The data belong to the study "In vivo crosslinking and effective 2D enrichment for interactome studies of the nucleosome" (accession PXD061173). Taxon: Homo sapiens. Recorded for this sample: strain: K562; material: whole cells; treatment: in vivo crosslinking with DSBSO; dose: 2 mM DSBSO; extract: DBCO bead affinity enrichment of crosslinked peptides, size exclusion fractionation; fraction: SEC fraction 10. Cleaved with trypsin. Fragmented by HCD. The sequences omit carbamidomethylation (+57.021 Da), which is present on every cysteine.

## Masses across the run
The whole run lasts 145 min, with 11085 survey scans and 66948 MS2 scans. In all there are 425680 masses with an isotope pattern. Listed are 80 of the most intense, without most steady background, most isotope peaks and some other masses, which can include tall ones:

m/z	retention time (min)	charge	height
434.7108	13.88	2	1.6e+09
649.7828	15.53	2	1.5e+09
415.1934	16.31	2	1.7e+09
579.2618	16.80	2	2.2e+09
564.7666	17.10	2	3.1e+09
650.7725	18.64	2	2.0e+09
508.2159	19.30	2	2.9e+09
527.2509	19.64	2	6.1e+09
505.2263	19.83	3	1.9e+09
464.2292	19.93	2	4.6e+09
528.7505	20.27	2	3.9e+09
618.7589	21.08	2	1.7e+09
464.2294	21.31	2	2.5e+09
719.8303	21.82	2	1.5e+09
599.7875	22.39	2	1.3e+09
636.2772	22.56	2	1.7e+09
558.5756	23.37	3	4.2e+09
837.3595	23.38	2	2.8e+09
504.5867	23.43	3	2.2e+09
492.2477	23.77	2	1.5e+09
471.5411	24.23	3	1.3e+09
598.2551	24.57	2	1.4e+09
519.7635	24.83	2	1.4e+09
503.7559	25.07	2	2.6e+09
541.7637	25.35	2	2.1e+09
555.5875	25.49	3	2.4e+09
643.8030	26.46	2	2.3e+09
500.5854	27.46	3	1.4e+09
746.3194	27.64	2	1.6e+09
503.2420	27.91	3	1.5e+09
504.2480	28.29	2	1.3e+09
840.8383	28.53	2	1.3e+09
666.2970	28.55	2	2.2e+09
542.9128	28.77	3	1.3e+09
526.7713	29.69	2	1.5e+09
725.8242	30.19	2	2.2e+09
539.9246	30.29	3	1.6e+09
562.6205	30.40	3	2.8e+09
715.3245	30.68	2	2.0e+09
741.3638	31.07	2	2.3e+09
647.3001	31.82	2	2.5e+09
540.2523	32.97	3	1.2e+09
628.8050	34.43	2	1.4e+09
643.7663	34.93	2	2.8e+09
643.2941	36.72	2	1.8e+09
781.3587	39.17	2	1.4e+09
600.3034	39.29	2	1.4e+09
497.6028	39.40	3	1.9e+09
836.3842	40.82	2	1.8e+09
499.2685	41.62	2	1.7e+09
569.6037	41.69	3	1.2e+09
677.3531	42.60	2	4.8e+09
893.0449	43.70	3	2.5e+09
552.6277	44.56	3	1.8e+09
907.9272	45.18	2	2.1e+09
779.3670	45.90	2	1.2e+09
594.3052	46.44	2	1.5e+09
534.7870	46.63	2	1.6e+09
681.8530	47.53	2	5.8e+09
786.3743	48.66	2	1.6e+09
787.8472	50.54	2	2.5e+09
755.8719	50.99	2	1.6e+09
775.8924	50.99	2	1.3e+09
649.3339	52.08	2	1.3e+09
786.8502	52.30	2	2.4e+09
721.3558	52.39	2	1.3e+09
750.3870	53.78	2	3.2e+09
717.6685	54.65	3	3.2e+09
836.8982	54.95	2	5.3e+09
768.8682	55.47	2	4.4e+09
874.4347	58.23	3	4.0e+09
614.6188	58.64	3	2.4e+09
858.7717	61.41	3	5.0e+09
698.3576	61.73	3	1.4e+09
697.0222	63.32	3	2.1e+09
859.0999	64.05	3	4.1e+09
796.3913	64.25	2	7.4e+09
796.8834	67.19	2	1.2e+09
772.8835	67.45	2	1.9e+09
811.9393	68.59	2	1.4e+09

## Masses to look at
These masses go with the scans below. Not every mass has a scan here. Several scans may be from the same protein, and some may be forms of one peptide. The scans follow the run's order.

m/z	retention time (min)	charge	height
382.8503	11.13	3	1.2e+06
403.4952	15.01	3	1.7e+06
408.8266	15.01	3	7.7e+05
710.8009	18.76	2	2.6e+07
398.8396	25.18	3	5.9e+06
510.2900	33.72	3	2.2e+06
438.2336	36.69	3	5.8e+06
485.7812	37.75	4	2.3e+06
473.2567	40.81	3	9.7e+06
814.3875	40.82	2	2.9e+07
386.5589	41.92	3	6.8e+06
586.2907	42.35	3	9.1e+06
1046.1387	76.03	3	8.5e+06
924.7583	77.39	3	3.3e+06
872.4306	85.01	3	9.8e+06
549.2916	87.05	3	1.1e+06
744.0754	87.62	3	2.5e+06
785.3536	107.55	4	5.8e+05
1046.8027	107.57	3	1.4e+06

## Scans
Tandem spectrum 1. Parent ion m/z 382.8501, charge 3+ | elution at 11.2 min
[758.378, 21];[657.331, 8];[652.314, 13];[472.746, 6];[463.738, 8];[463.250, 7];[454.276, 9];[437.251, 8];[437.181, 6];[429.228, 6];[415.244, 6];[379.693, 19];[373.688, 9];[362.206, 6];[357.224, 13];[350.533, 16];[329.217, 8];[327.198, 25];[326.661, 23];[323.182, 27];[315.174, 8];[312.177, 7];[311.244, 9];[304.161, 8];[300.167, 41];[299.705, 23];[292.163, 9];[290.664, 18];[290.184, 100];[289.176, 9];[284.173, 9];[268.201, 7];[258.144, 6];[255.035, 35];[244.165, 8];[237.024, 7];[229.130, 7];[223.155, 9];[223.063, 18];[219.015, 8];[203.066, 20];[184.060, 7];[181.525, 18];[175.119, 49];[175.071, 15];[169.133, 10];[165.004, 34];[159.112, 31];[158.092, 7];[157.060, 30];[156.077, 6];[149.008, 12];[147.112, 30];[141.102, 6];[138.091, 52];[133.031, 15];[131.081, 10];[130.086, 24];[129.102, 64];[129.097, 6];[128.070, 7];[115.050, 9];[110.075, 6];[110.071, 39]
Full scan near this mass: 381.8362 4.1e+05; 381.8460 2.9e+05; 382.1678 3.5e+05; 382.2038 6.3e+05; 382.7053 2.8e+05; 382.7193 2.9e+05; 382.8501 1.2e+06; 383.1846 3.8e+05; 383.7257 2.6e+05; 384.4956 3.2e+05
Best hit: SDSVTGHTSQK (almost certain)
From: Dual E2 ubiquitin-conjugating enzyme/E3 ubiquitin-protein ligase BIRC6 (BIRC6, Q9NR09)
Interpreted peaks: immonium H at 110.071, y1-18 at 129.102, y1-17 at 130.086, y2^2 at 138.091, y1 at 147.112, a2 at 175.071, b2 at 203.066, y2-17 at 258.144, y3 at 362.206, y7^2 at 379.693, y8^2 at 429.228, y4 at 463.250, y9-18^2 at 463.738, y9^2 at 472.746, y6 at 657.331, y7 at 758.378

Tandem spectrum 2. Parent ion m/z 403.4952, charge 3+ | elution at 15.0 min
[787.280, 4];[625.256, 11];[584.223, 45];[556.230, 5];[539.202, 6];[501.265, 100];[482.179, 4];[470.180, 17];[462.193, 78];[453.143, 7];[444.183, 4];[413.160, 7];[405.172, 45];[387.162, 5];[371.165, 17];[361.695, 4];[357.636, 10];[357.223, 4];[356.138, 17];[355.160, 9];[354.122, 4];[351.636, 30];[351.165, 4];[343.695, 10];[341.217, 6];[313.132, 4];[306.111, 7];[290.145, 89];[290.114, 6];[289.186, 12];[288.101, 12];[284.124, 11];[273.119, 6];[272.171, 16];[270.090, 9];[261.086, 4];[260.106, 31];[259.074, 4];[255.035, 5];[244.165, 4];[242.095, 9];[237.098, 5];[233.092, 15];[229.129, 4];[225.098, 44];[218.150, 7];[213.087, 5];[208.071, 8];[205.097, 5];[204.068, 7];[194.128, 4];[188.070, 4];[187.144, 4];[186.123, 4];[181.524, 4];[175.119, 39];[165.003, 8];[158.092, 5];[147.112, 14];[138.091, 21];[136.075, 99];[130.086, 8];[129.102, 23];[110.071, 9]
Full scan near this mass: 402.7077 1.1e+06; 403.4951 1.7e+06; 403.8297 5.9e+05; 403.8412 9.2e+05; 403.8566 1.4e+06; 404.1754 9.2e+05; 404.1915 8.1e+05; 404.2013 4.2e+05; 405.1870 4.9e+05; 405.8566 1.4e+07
Best hit: SHMGGNYGDDR (almost certain)
From: RNA-binding protein FUS (FUS, P35637)
Interpreted peaks: immonium H at 110.071, immonium Y at 136.075, y1-17 at 158.092, y1 at 175.119, b2 at 225.098, y2-17 at 273.119, y2 at 290.145, y5^2 at 313.132, b3 at 356.138, y3-18 at 387.162, y3 at 405.172, b4 at 413.160, y4-18 at 444.183, y4 at 462.193, b5 at 470.180, a6 at 556.230, b6 at 584.223, y5 at 625.256, b8-17 at 787.280

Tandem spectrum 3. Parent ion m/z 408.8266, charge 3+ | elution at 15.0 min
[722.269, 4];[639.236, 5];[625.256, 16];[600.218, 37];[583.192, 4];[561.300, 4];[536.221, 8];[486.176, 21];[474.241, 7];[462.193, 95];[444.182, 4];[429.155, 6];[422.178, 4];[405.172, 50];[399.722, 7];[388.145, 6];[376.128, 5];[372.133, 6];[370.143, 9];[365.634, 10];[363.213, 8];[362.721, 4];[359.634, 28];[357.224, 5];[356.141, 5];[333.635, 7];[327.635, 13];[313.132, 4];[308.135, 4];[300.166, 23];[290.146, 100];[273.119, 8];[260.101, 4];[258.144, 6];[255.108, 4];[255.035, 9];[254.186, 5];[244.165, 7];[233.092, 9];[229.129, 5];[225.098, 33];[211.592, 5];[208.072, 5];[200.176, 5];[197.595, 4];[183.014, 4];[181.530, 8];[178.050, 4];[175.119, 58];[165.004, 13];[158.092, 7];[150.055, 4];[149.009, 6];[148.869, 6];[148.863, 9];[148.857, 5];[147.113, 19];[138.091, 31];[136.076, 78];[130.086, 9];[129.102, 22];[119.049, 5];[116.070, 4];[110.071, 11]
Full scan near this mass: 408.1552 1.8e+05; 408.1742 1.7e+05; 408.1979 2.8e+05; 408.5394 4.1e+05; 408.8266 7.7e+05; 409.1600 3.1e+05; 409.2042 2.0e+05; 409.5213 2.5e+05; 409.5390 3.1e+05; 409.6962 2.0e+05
Against scan 2, the neutral mass is about 15.99 Da heavier. Shared peaks include scan 2's b2, y1, y2, y3, y4, y5 and y5^2. Moved by the same mass: scan 2's b3 to 372.133, b4 to 429.155, b5 to 486.176, b6 to 600.218.
Best hit: SHM[Oxidation]GGNYGDDR (almost certain)
From: RNA-binding protein FUS (FUS, P35637)
Interpreted peaks: immonium H at 110.071, immonium Y at 136.076, y1-17 at 158.092, y1 at 175.119, b2 at 225.098, y2-17 at 273.119, y2 at 290.146, b3-64 at 308.135, y5^2 at 313.132, b3 at 372.133, internal M[Oxidation]GGN at 376.128, y3-17 at 388.145, y3 at 405.172, b5-64 at 422.178, b4 at 429.155, y4-18 at 444.182, y4 at 462.193, b5 at 486.176, b6-64 at 536.221, b6-17 at 583.192, b6 at 600.218, y5 at 625.256, y6-17 at 722.269

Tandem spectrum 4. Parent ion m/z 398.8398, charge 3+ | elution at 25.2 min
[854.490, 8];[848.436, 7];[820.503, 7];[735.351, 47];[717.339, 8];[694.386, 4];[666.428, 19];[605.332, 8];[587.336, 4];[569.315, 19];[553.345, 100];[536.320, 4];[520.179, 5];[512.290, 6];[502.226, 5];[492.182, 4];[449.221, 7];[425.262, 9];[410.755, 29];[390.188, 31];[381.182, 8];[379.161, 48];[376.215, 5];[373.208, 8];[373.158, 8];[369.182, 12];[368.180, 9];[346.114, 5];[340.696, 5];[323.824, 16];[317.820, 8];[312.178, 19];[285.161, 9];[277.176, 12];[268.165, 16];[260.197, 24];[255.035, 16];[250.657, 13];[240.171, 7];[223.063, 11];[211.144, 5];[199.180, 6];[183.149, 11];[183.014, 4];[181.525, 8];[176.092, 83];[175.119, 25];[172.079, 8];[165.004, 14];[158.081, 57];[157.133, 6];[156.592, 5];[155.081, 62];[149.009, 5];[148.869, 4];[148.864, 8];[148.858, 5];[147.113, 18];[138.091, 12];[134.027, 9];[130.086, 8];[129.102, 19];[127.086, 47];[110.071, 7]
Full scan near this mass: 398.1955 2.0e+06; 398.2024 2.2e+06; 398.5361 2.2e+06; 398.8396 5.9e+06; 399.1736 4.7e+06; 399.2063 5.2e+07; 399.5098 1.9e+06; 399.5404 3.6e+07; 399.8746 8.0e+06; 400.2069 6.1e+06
Best hit: NVDS[Phospho]EGSLHR with an M+1 precursor (about even)
From: Pleckstrin homology domain-containing family H member 1 (PLEKHH1, Q9ULM0), if the peptide is right
Interpreted peaks: immonium H at 110.071, y2^2 at 156.592, y1 at 175.119, y5^2 at 285.161, y2 at 312.178, y3 at 425.262, y4 at 512.290, y5 at 569.315

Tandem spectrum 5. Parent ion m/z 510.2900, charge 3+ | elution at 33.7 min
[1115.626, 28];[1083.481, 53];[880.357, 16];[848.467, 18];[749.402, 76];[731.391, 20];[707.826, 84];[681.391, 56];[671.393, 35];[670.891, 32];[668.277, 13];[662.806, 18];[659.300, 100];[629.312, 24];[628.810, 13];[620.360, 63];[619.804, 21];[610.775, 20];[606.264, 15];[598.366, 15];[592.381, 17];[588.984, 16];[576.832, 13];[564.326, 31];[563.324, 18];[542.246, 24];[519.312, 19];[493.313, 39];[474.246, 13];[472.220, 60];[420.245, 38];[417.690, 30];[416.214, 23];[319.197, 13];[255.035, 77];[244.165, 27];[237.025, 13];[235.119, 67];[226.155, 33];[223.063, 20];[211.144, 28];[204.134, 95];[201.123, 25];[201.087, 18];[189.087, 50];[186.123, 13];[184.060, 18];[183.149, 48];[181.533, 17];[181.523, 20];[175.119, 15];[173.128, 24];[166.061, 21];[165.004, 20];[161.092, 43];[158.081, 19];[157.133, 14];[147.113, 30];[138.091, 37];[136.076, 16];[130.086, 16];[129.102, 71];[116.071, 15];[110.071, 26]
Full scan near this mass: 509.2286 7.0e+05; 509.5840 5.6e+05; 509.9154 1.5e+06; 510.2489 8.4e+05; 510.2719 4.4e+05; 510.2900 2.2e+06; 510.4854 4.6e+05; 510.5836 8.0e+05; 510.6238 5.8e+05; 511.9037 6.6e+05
Best hit: TSPKPAVVETVTTAK (almost certain)
From: Methionine--tRNA ligase, cytoplasmic (MARS1, P56192)
Interpreted peaks: y1-18 at 129.102, y1-17 at 130.086, y1 at 147.113, a2 at 161.092, b2 at 189.087, y2-17 at 201.123, y3 at 319.197, y4 at 420.245, internal PKPAV at 493.313, y5 at 519.312, internal PKPAVV at 592.381, y6 at 620.360, y13^2 at 670.891, y13^2 M+1 at 671.393, b7 at 681.391, y7-18 at 731.391, y7 at 749.402, y8 at 848.467, y11 at 1115.626

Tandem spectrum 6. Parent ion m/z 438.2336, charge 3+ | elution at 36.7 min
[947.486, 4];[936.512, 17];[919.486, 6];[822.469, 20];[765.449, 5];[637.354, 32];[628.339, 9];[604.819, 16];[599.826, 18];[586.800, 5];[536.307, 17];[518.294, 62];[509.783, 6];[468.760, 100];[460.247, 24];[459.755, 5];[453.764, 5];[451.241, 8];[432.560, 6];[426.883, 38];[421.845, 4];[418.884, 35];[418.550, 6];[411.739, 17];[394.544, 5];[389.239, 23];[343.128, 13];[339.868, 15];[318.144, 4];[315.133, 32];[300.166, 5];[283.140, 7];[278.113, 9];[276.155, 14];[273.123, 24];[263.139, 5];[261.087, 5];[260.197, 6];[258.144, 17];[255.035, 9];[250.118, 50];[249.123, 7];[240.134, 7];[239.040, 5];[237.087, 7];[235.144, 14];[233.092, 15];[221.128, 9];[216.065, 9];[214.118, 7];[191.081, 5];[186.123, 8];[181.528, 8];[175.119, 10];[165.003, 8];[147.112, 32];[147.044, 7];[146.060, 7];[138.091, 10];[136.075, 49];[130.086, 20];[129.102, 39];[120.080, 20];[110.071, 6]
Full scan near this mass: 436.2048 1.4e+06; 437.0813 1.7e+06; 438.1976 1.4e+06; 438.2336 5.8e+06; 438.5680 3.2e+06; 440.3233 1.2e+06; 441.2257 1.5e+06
Best hit: NYVNGKTFLEK (almost certain)
From: Proteasome subunit alpha type-2 (PSMA2, P25787)
Interpreted peaks: immonium F at 120.080, y1-18 at 129.102, y1-17 at 130.086, immonium Y at 136.075, y1 at 147.112, internal GK at 186.123, internal VN at 214.118, internal TF-28 at 221.128, internal YV-28 at 235.144, internal TF at 249.123, a2 at 250.118, y2-18 at 258.144, b2-17 at 261.087, internal YV at 263.139, y2 at 276.155, b2 at 278.113, internal NGK at 300.166, y3 at 389.239, y7^2 at 411.739, parent-17^3 at 432.560, y8-18^2 at 459.755, y8-17^2 at 460.247, y8^2 at 468.760, y9-17^2 at 509.783, y9^2 at 518.294, y4 at 536.307, y10^2 at 599.826, y5 at 637.354, y6 at 765.449, y7 at 822.469, y8-17 at 919.486, y8 at 936.512

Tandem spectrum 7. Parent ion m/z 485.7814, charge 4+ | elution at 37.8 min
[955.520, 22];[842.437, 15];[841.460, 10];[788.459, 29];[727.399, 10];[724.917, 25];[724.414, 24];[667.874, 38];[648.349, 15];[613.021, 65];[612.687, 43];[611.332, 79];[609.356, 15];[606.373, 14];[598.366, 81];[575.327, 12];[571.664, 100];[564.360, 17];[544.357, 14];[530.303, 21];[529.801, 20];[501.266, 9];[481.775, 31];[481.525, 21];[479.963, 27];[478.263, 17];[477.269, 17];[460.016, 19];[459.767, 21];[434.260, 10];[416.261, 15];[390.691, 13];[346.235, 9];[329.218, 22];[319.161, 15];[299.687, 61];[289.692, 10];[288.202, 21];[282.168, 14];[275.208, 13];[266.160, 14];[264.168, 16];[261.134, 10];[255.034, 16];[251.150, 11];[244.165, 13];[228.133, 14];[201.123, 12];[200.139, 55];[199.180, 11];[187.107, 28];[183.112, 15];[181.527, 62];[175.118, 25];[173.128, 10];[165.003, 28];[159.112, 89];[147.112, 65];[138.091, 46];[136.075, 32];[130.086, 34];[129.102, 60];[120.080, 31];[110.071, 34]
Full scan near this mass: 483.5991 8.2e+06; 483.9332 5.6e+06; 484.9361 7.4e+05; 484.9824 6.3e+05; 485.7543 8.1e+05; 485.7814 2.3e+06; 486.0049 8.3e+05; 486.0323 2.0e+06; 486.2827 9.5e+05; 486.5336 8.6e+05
Best hit: NLHKLLYNRPGTVSSLK (almost certain)
From: Protein DEK (DEK, P35659)
Interpreted peaks: immonium H at 110.071, y1-18 at 129.102, y1-17 at 130.086, immonium Y at 136.075, y1 at 147.112, a2 at 200.139, b2 at 228.133, y3-18 at 329.218, y4 at 434.260, parent-17^4 at 481.525, parent-17^4 M+1 at 481.775, y10^2 at 529.801, y10^2 M+1 at 530.303, y15^3 at 571.664, b5 at 606.373, y16^3 at 609.356, y11^2 at 611.332, y12^2 at 667.874, y13^2 at 724.414, y13^2 M+1 at 724.917, y8 at 788.459

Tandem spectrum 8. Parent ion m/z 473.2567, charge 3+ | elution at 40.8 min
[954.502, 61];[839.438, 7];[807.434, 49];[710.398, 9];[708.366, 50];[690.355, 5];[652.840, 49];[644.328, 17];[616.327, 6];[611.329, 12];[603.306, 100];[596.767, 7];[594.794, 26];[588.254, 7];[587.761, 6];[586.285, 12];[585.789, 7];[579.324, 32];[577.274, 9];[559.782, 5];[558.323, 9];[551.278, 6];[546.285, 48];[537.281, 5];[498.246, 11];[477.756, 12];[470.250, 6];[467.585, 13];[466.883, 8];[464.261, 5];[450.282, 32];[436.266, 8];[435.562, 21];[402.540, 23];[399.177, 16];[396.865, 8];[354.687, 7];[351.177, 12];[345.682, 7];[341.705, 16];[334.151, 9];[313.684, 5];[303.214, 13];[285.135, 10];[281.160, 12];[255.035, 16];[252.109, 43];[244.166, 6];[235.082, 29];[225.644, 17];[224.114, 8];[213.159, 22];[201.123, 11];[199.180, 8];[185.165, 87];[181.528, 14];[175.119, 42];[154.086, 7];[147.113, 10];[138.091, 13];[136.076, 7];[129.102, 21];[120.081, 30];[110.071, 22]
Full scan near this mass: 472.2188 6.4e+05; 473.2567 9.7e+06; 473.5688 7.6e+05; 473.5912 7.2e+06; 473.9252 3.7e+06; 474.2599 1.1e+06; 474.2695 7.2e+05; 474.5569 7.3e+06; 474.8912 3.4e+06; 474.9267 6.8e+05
Best hit: LVNHFVEEFKR (almost certain)
From: Heat shock 70 kDa protein 1A (HSPA1A, P0DMV8)
Interpreted peaks: immonium H at 110.071, immonium F at 120.081, y1 at 175.119, a2 at 185.165, b2 at 213.159, internal NH-28 at 224.114, y3^2 at 225.644, internal NH at 252.109, y4-18^2 at 281.160, internal HF at 285.135, y2 at 303.214, y5-18^2 at 345.682, internal VNH at 351.177, y5^2 at 354.687, internal NHF at 399.177, y9^3 at 402.540, y10^3 at 435.562, a4 at 436.266, y3 at 450.282, b4 at 464.261, parent-17^3 at 467.585, y7^2 at 477.756, internal VNHF at 498.246, y8-18^2 at 537.281, y8^2 at 546.285, y4 at 579.324, y9-17^2 at 594.794, y9^2 at 603.306, b5 at 611.329, y10-17^2 at 644.328, y10^2 at 652.840, y5-18 at 690.355, y5 at 708.366, b6 at 710.398, y6 at 807.434, b7 at 839.438, y7 at 954.502

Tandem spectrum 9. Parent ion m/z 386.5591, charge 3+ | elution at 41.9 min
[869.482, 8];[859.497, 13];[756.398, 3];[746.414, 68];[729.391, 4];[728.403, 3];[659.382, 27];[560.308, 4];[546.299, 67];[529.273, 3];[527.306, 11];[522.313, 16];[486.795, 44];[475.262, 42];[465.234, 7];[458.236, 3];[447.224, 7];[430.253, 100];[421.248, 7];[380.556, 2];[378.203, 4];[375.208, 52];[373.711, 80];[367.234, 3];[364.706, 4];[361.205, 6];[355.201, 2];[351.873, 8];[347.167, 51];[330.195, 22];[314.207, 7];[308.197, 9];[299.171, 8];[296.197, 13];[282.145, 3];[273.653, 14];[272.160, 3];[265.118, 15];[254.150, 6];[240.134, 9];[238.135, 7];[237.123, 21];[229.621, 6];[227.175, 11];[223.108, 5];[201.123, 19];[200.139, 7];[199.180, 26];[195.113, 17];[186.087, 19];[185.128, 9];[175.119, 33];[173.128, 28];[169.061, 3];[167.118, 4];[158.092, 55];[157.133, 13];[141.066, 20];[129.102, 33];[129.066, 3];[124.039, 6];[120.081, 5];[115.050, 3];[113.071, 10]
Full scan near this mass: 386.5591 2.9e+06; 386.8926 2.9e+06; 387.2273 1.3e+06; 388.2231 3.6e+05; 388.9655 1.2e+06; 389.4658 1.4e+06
Best hit: NALLSLAKGDR (almost certain)
From: Annexin A1 (ANXA1, P04083)
Interpreted peaks: internal AL-28 at 157.133, a2 at 158.092, b2-17 at 169.061, internal LS-28 at 173.128, y1 at 175.119, internal AL at 185.128, b2 at 186.087, internal LL-28 at 199.180, internal AK at 200.139, internal LS at 201.123, internal LL at 227.175, y4-17^2 at 229.621, y4^2 at 238.135, internal SLA-18 at 254.150, internal SLA at 272.160, y5^2 at 273.653, b3-17 at 282.145, internal LLS-18 at 296.197, b3 at 299.171, internal LLS at 314.207, y6^2 at 330.195, y3 at 347.167, y7-18^2 at 364.706, y7^2 at 373.711, parent-18^3 at 380.556, y8-18^2 at 421.248, y8^2 at 430.253, y4-17 at 458.236, y4 at 475.262, y9^2 at 486.795, y10^2 at 522.313, y5-17 at 529.273, y5 at 546.299, y6 at 659.382, y7-18 at 728.403, y7-17 at 729.391, y7 at 746.414, y8 at 859.497

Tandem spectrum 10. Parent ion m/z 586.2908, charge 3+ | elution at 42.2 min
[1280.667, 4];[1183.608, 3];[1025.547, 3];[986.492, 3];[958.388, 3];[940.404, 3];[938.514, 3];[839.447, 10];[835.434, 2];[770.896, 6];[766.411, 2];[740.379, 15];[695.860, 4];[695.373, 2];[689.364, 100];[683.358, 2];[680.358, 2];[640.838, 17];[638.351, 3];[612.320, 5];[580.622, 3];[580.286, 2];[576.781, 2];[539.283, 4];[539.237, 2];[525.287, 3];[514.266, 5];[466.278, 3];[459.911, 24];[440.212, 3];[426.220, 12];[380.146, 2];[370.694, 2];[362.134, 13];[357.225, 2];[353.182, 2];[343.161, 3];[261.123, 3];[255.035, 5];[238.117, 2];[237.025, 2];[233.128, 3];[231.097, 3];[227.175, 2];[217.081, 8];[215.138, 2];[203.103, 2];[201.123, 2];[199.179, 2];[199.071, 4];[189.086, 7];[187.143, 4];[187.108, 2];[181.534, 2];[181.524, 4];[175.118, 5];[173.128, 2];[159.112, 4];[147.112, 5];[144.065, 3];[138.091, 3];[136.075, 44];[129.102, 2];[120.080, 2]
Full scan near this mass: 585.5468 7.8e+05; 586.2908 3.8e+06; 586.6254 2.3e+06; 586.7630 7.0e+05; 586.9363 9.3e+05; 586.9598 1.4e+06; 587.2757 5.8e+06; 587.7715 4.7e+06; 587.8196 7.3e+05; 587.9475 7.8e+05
Best hit: DTYPPSASVVGASVGGHR (almost certain)
From: RNA-binding protein 15 (RBM15, Q96T37)
Interpreted peaks: immonium Y at 136.075, internal SV-28 at 159.112, y1 at 175.118, internal SV at 187.108, a2 at 189.086, b2-18 at 199.071, b2 at 217.081, internal YP-28 at 233.128, internal YP at 261.123, internal PSAS at 343.161, internal PPSA at 353.182, b3-18 at 362.134, y8^2 at 370.694, b3 at 380.146, y4 at 426.220, internal PPSAS at 440.212, y15^3 at 459.911, y16^3 at 514.266, y5 at 525.287, internal PPSASV at 539.283, parent-18^3 at 580.286, parent-18^3 M+1 at 580.622, y6 at 612.320, y14^2 at 640.838, y15-18^2 at 680.358, y7 at 683.358, y15^2 at 689.364, y8 at 740.379, y16^2 at 770.896, y9 at 839.447, y10 at 938.514, y11 at 1025.547, y13 at 1183.608, y14 at 1280.667

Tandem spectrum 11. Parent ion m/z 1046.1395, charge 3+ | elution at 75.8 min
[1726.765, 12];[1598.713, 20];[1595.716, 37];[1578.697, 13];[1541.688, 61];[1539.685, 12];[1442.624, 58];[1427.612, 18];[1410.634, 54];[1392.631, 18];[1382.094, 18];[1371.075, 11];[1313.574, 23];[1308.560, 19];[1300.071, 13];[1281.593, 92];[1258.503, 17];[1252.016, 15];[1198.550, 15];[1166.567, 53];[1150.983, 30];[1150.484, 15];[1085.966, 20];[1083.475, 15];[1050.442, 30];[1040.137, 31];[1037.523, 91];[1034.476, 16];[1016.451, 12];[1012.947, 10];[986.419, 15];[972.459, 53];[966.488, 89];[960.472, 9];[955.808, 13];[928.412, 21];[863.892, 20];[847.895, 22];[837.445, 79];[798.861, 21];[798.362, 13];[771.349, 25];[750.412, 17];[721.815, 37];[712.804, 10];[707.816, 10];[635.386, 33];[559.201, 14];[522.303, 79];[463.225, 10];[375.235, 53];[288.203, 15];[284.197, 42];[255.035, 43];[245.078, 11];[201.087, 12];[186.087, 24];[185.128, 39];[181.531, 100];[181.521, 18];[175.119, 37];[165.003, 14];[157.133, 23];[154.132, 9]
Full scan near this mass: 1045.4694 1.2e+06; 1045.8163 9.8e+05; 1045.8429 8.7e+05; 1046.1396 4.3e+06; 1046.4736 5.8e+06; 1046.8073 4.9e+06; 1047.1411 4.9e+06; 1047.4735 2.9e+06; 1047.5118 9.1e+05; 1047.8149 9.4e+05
Best hit: ALVLDCHYPEDEVGQEDEAESDIFSIR (almost certain)
From: Complement component 1 Q subcomponent-binding protein, mitochondrial (C1QBP, Q07021)
Interpreted peaks: a2 at 157.133, y1 at 175.119, b2 at 185.128, internal GQ at 186.087, internal EA at 201.087, internal ED at 245.078, b3 at 284.197, y2 at 288.203, y3 at 375.235, y4 at 522.303, y5 at 635.386, b12-18^2 at 712.804, b12^2 at 721.815, y6 at 750.412, b13^2 at 771.349, y14^2 at 798.362, y14^2 M+1 at 798.861, y7 at 837.445, y15^2 at 847.895, b15^2 at 863.892, b16^2 at 928.412, y8 at 966.488, b8 at 972.459, y9 at 1037.523, parent-18^3 at 1040.137, b18^2 at 1050.442, b19^2 at 1085.966, b20^2 at 1150.484, b20^2 M+1 at 1150.983, y10 at 1166.567, b10 at 1198.550, y11 at 1281.593, b11 at 1313.574, y12-18 at 1392.631, y12 at 1410.634, b12 at 1442.624, b13 at 1541.688, y14-17 at 1578.697, y14 at 1595.716, b14 at 1598.713, b15 at 1726.765

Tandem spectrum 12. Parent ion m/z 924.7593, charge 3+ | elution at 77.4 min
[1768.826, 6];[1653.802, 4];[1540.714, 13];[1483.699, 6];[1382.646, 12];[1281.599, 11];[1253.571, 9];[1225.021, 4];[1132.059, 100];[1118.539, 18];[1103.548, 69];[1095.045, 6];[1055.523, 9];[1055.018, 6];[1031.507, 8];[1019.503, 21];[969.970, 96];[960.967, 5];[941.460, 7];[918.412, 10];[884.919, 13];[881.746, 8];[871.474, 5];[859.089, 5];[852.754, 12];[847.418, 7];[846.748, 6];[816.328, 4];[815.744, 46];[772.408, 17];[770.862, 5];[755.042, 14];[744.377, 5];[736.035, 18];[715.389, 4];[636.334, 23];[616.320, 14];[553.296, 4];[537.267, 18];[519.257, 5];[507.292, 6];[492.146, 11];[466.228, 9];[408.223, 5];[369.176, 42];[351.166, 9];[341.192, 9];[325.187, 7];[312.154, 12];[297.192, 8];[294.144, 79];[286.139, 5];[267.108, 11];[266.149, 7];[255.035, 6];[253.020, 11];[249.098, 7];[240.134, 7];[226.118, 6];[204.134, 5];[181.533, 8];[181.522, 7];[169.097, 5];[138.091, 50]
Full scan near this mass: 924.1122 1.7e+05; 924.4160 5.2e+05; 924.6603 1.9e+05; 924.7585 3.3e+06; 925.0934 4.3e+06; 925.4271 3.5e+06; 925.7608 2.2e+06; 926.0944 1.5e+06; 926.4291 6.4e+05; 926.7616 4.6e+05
Best hit: M[Oxidation]AKAAAIGIDLGT[Phospho]T[Phospho]YSCVGVFQHGK with an M+1 precursor (highly likely)
From: Heat shock 70 kDa protein 1A (HSPA1A, P0DMV8)
Interpreted peaks: y2 at 204.134, y3 at 341.192, y5 at 616.320, y6 at 715.389, y7 at 772.408, y8 at 871.474, parent-18^3 at 918.412, y9 at 1031.507, y10 at 1118.539, y11 at 1281.599

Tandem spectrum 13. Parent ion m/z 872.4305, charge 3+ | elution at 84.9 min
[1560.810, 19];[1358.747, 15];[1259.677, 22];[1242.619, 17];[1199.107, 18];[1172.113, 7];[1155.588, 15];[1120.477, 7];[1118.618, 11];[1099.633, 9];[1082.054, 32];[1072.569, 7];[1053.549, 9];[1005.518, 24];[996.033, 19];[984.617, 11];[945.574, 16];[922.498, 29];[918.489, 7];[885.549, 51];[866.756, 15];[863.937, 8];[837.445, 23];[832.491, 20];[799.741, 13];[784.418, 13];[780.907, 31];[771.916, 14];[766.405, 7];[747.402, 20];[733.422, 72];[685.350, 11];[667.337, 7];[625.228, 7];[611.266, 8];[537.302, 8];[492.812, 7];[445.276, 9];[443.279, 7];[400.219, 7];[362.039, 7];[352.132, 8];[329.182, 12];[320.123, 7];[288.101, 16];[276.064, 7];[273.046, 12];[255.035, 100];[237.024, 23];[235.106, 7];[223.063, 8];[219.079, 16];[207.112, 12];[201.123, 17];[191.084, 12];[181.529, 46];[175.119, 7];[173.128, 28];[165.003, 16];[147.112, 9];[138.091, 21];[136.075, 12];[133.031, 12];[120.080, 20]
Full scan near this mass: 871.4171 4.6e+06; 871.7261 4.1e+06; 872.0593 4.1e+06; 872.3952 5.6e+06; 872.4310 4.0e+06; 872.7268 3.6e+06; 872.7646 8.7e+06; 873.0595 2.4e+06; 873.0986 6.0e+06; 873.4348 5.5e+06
Best hit: MSSFGDFVALSDVCDVPTAKIISR (almost certain)
From: Bifunctional purine biosynthesis protein ATIC (ATIC, P31939)
Interpreted peaks: immonium F at 120.080, y1 at 175.119, a2 at 191.084, b2 at 219.079, b3-18 at 288.101, internal FGD at 320.123, y8^2 at 443.279, y9^2 at 492.812, b6 at 625.228, y14^2 at 780.907, y22^3 at 799.741, y15^2 at 837.445, parent-17^3 at 866.756, y8 at 885.549, y17^2 at 922.498, y9 at 984.617, y18^2 at 996.033, y19^2 at 1053.549, y20^2 at 1082.054, y10 at 1099.633, y21^2 at 1155.588, y22^2 at 1199.107, y23^2 at 1242.619, y11 at 1259.677, y12 at 1358.747, y14 at 1560.810

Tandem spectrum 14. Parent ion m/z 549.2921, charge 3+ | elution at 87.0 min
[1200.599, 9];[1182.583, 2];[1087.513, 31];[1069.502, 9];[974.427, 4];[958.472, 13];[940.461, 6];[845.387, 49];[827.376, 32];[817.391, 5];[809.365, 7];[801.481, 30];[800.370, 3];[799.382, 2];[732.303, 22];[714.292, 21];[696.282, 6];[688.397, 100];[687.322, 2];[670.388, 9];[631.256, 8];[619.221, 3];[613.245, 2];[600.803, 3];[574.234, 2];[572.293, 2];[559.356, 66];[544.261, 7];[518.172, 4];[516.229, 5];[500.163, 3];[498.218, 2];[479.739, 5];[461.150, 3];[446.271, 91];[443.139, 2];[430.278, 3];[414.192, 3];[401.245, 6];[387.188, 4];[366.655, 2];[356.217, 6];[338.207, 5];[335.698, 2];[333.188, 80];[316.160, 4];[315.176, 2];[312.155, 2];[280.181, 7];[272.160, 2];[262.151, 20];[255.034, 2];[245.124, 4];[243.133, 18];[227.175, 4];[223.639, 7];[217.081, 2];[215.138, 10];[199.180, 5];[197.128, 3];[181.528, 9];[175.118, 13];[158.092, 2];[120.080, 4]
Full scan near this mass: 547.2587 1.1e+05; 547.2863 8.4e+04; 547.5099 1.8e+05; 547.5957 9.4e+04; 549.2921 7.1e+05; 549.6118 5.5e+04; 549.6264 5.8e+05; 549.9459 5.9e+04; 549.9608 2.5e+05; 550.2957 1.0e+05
Best hit: LGTDEDTLIEILASR (highly likely)
From: Annexin A1 (ANXA1, P04083)
Interpreted peaks: y1-17 at 158.092, y1 at 175.118, internal TL-18 at 197.128, internal LI-28 at 199.180, internal TL at 215.138, internal TD at 217.081, y4^2 at 223.639, internal LI at 227.175, internal IE at 243.133, y2-17 at 245.124, y2 at 262.151, b3 at 272.160, y5^2 at 280.181, y3-18 at 315.176, y3-17 at 316.160, y3 at 333.188, y6-18^2 at 335.698, internal LIE-18 at 338.207, internal LIE at 356.217, b4 at 387.188, y7^2 at 401.245, y4 at 446.271, internal TDED at 461.150, b5-18 at 498.218, b5 at 516.229, y5 at 559.356, b6-18 at 613.245, b6 at 631.256, y6-18 at 670.388, y6 at 688.397, b7-18 at 714.292, b7 at 732.303, y7 at 801.481, a8 at 817.391, b8-18 at 827.376, b8 at 845.387, b9-18 at 940.461, b9 at 958.472, b10-18 at 1069.502, b10 at 1087.513, b11-18 at 1182.583, b11 at 1200.599

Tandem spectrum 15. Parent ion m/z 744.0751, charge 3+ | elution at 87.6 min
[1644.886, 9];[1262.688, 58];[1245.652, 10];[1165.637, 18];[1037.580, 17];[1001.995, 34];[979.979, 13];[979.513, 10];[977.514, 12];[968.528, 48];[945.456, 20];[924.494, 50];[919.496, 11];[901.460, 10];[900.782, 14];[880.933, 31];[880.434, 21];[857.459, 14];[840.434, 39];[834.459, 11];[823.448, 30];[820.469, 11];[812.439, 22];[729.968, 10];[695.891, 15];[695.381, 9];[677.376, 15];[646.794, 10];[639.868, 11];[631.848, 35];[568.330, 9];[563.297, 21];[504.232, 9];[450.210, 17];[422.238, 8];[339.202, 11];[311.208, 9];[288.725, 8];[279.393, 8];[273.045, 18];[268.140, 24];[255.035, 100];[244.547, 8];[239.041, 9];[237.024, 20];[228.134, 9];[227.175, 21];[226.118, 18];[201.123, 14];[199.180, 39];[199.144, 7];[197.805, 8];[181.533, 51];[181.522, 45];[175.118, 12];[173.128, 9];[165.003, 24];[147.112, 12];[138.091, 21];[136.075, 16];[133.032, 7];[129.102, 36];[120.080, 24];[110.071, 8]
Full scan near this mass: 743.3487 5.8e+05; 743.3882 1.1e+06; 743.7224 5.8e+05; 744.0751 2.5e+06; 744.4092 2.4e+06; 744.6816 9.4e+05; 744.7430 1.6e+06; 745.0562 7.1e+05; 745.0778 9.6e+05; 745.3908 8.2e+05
Best hit: [Gln->pyro-Glu]-QRPLQAYKPGALTFLLSMGR (almost certain)
From: Ferroptosis suppressor protein 1 (AIFM2, Q9BRQ8)
Interpreted peaks: immonium F at 120.080, immonium Y at 136.075, y1 at 175.118, internal PGA at 226.118, b2 at 268.140, internal PLQ at 339.202, y4 at 450.210, y5 at 563.297, y12^2 at 631.848, b6 at 677.376, b13-18^2 at 695.381, y13^2 at 695.891, a7 at 812.439, y7 at 823.448, b15^2 at 834.459, b7 at 840.434, y8 at 924.494, b8 at 968.528, y9 at 1037.580, y11 at 1165.637, y12-17 at 1245.652, y12 at 1262.688

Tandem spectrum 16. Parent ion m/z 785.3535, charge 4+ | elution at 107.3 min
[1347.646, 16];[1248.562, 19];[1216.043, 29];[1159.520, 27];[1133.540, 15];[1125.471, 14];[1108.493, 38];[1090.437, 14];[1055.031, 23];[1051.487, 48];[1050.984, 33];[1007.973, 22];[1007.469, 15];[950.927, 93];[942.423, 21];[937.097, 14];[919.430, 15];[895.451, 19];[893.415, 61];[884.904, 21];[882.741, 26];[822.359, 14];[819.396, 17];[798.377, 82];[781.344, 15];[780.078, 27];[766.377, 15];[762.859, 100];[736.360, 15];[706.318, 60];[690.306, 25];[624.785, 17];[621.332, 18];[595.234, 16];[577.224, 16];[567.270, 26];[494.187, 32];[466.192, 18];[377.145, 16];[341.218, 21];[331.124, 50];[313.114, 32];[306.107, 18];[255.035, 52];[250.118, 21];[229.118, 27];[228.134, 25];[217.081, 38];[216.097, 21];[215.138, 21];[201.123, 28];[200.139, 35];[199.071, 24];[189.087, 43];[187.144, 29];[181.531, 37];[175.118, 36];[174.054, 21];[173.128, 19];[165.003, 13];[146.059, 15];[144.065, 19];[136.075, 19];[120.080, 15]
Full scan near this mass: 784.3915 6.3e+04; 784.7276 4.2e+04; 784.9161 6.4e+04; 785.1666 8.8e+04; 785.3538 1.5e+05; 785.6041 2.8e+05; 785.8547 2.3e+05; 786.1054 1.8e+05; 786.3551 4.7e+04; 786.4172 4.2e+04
Best hit: DTNYTLNTDSLDW[Trp->Kynurenin]ALYDHLM[Oxidation]DFLADR (highly likely)
From: Complement component 1 Q subcomponent-binding protein, mitochondrial (C1QBP, Q07021)
Interpreted peaks: immonium F at 120.080, immonium Y at 136.075, internal SL-28 at 173.128, y1 at 175.118, internal TL-28 at 187.144, a2 at 189.087, b2-18 at 199.071, internal LN-28 at 200.139, internal SL at 201.123, internal TL at 215.138, internal TN at 216.097, b2 at 217.081, internal LN at 228.134, internal LD at 229.118, internal DW[Trp->Kynurenin] at 306.107, b3-18 at 313.114, b3 at 331.124, internal DW[Trp->Kynurenin]A at 377.145, a4 at 466.192, b4 at 494.187, y9^2 at 567.270, b5-18 at 577.224, b5 at 595.234, y5 at 621.332, y10^2 at 624.785, b6-18 at 690.306, y11^2 at 706.318, y6 at 736.360, y12^2 at 762.859, y13-64^2 at 766.377, y13^2 at 798.377, y7-64 at 819.396, b7 at 822.359, y14-17^2 at 884.904, y14^2 at 893.415, y15-17^2 at 942.423, y15^2 at 950.927, y16^2 at 1007.469, y16^2 M+1 at 1007.973, y17^2 at 1050.984, y17^2 M+1 at 1051.487, y18^2 at 1108.493, b10 at 1125.471, y9 at 1133.540, y20^2 at 1216.043, y10 at 1248.562

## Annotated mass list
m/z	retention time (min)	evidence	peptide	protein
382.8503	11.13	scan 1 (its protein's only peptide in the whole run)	SDSVTGHTSQK	BIRC6 (rests on one peptide)
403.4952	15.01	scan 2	SHMGGNYGDDR	FUS
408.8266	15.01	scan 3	SHM[Oxidation]GGNYGDDR	FUS
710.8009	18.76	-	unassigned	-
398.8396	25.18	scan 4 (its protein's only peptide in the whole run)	NVDS[Phospho]EGSLHR with an M+1 precursor (only a guess)	PLEKHH1, if the peptide is right (rests on one peptide)
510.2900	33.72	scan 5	TSPKPAVVETVTTAK	MARS1
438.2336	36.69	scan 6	NYVNGKTFLEK	PSMA2
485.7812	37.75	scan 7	NLHKLLYNRPGTVSSLK	DEK
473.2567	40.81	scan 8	LVNHFVEEFKR	HSPA1A
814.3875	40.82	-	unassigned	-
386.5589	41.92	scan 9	NALLSLAKGDR	ANXA1
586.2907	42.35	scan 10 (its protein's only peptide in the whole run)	DTYPPSASVVGASVGGHR	RBM15 (rests on one peptide)
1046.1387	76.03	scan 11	ALVLDCHYPEDEVGQEDEAESDIFSIR	C1QBP
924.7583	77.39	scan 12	M[Oxidation]AKAAAIGIDLGT[Phospho]T[Phospho]YSCVGVFQHGK with an M+1 precursor	HSPA1A
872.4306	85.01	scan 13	MSSFGDFVALSDVCDVPTAKIISR	ATIC
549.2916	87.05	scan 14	LGTDEDTLIEILASR	ANXA1
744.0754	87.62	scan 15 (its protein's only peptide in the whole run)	[Gln->pyro-Glu]-QRPLQAYKPGALTFLLSMGR	AIFM2 (rests on one peptide)
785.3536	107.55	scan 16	DTNYTLNTDSLDW[Trp->Kynurenin]ALYDHLM[Oxidation]DFLADR	C1QBP
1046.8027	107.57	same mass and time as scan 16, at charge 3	DTNYTLNTDSLDW[Trp->Kynurenin]ALYDHLM[Oxidation]DFLADR	C1QBP

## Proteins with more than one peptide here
- Scans 8 and 12: 2 peptides of Heat shock 70 kDa protein 1A (HSPA1A, P0DMV8). These scans cover residues 1-25 and 237-247 of its 641 residues.
- Scans 9 and 14: 2 peptides of Annexin A1 (ANXA1, P04083). These scans cover residues 130-144 and 178-188 of its 346 residues.
- Scans 11 and 16: 2 peptides of Complement component 1 Q subcomponent-binding protein, mitochondrial (C1QBP, Q07021). These scans cover residues 181-207 and 221-246 of its 282 residues.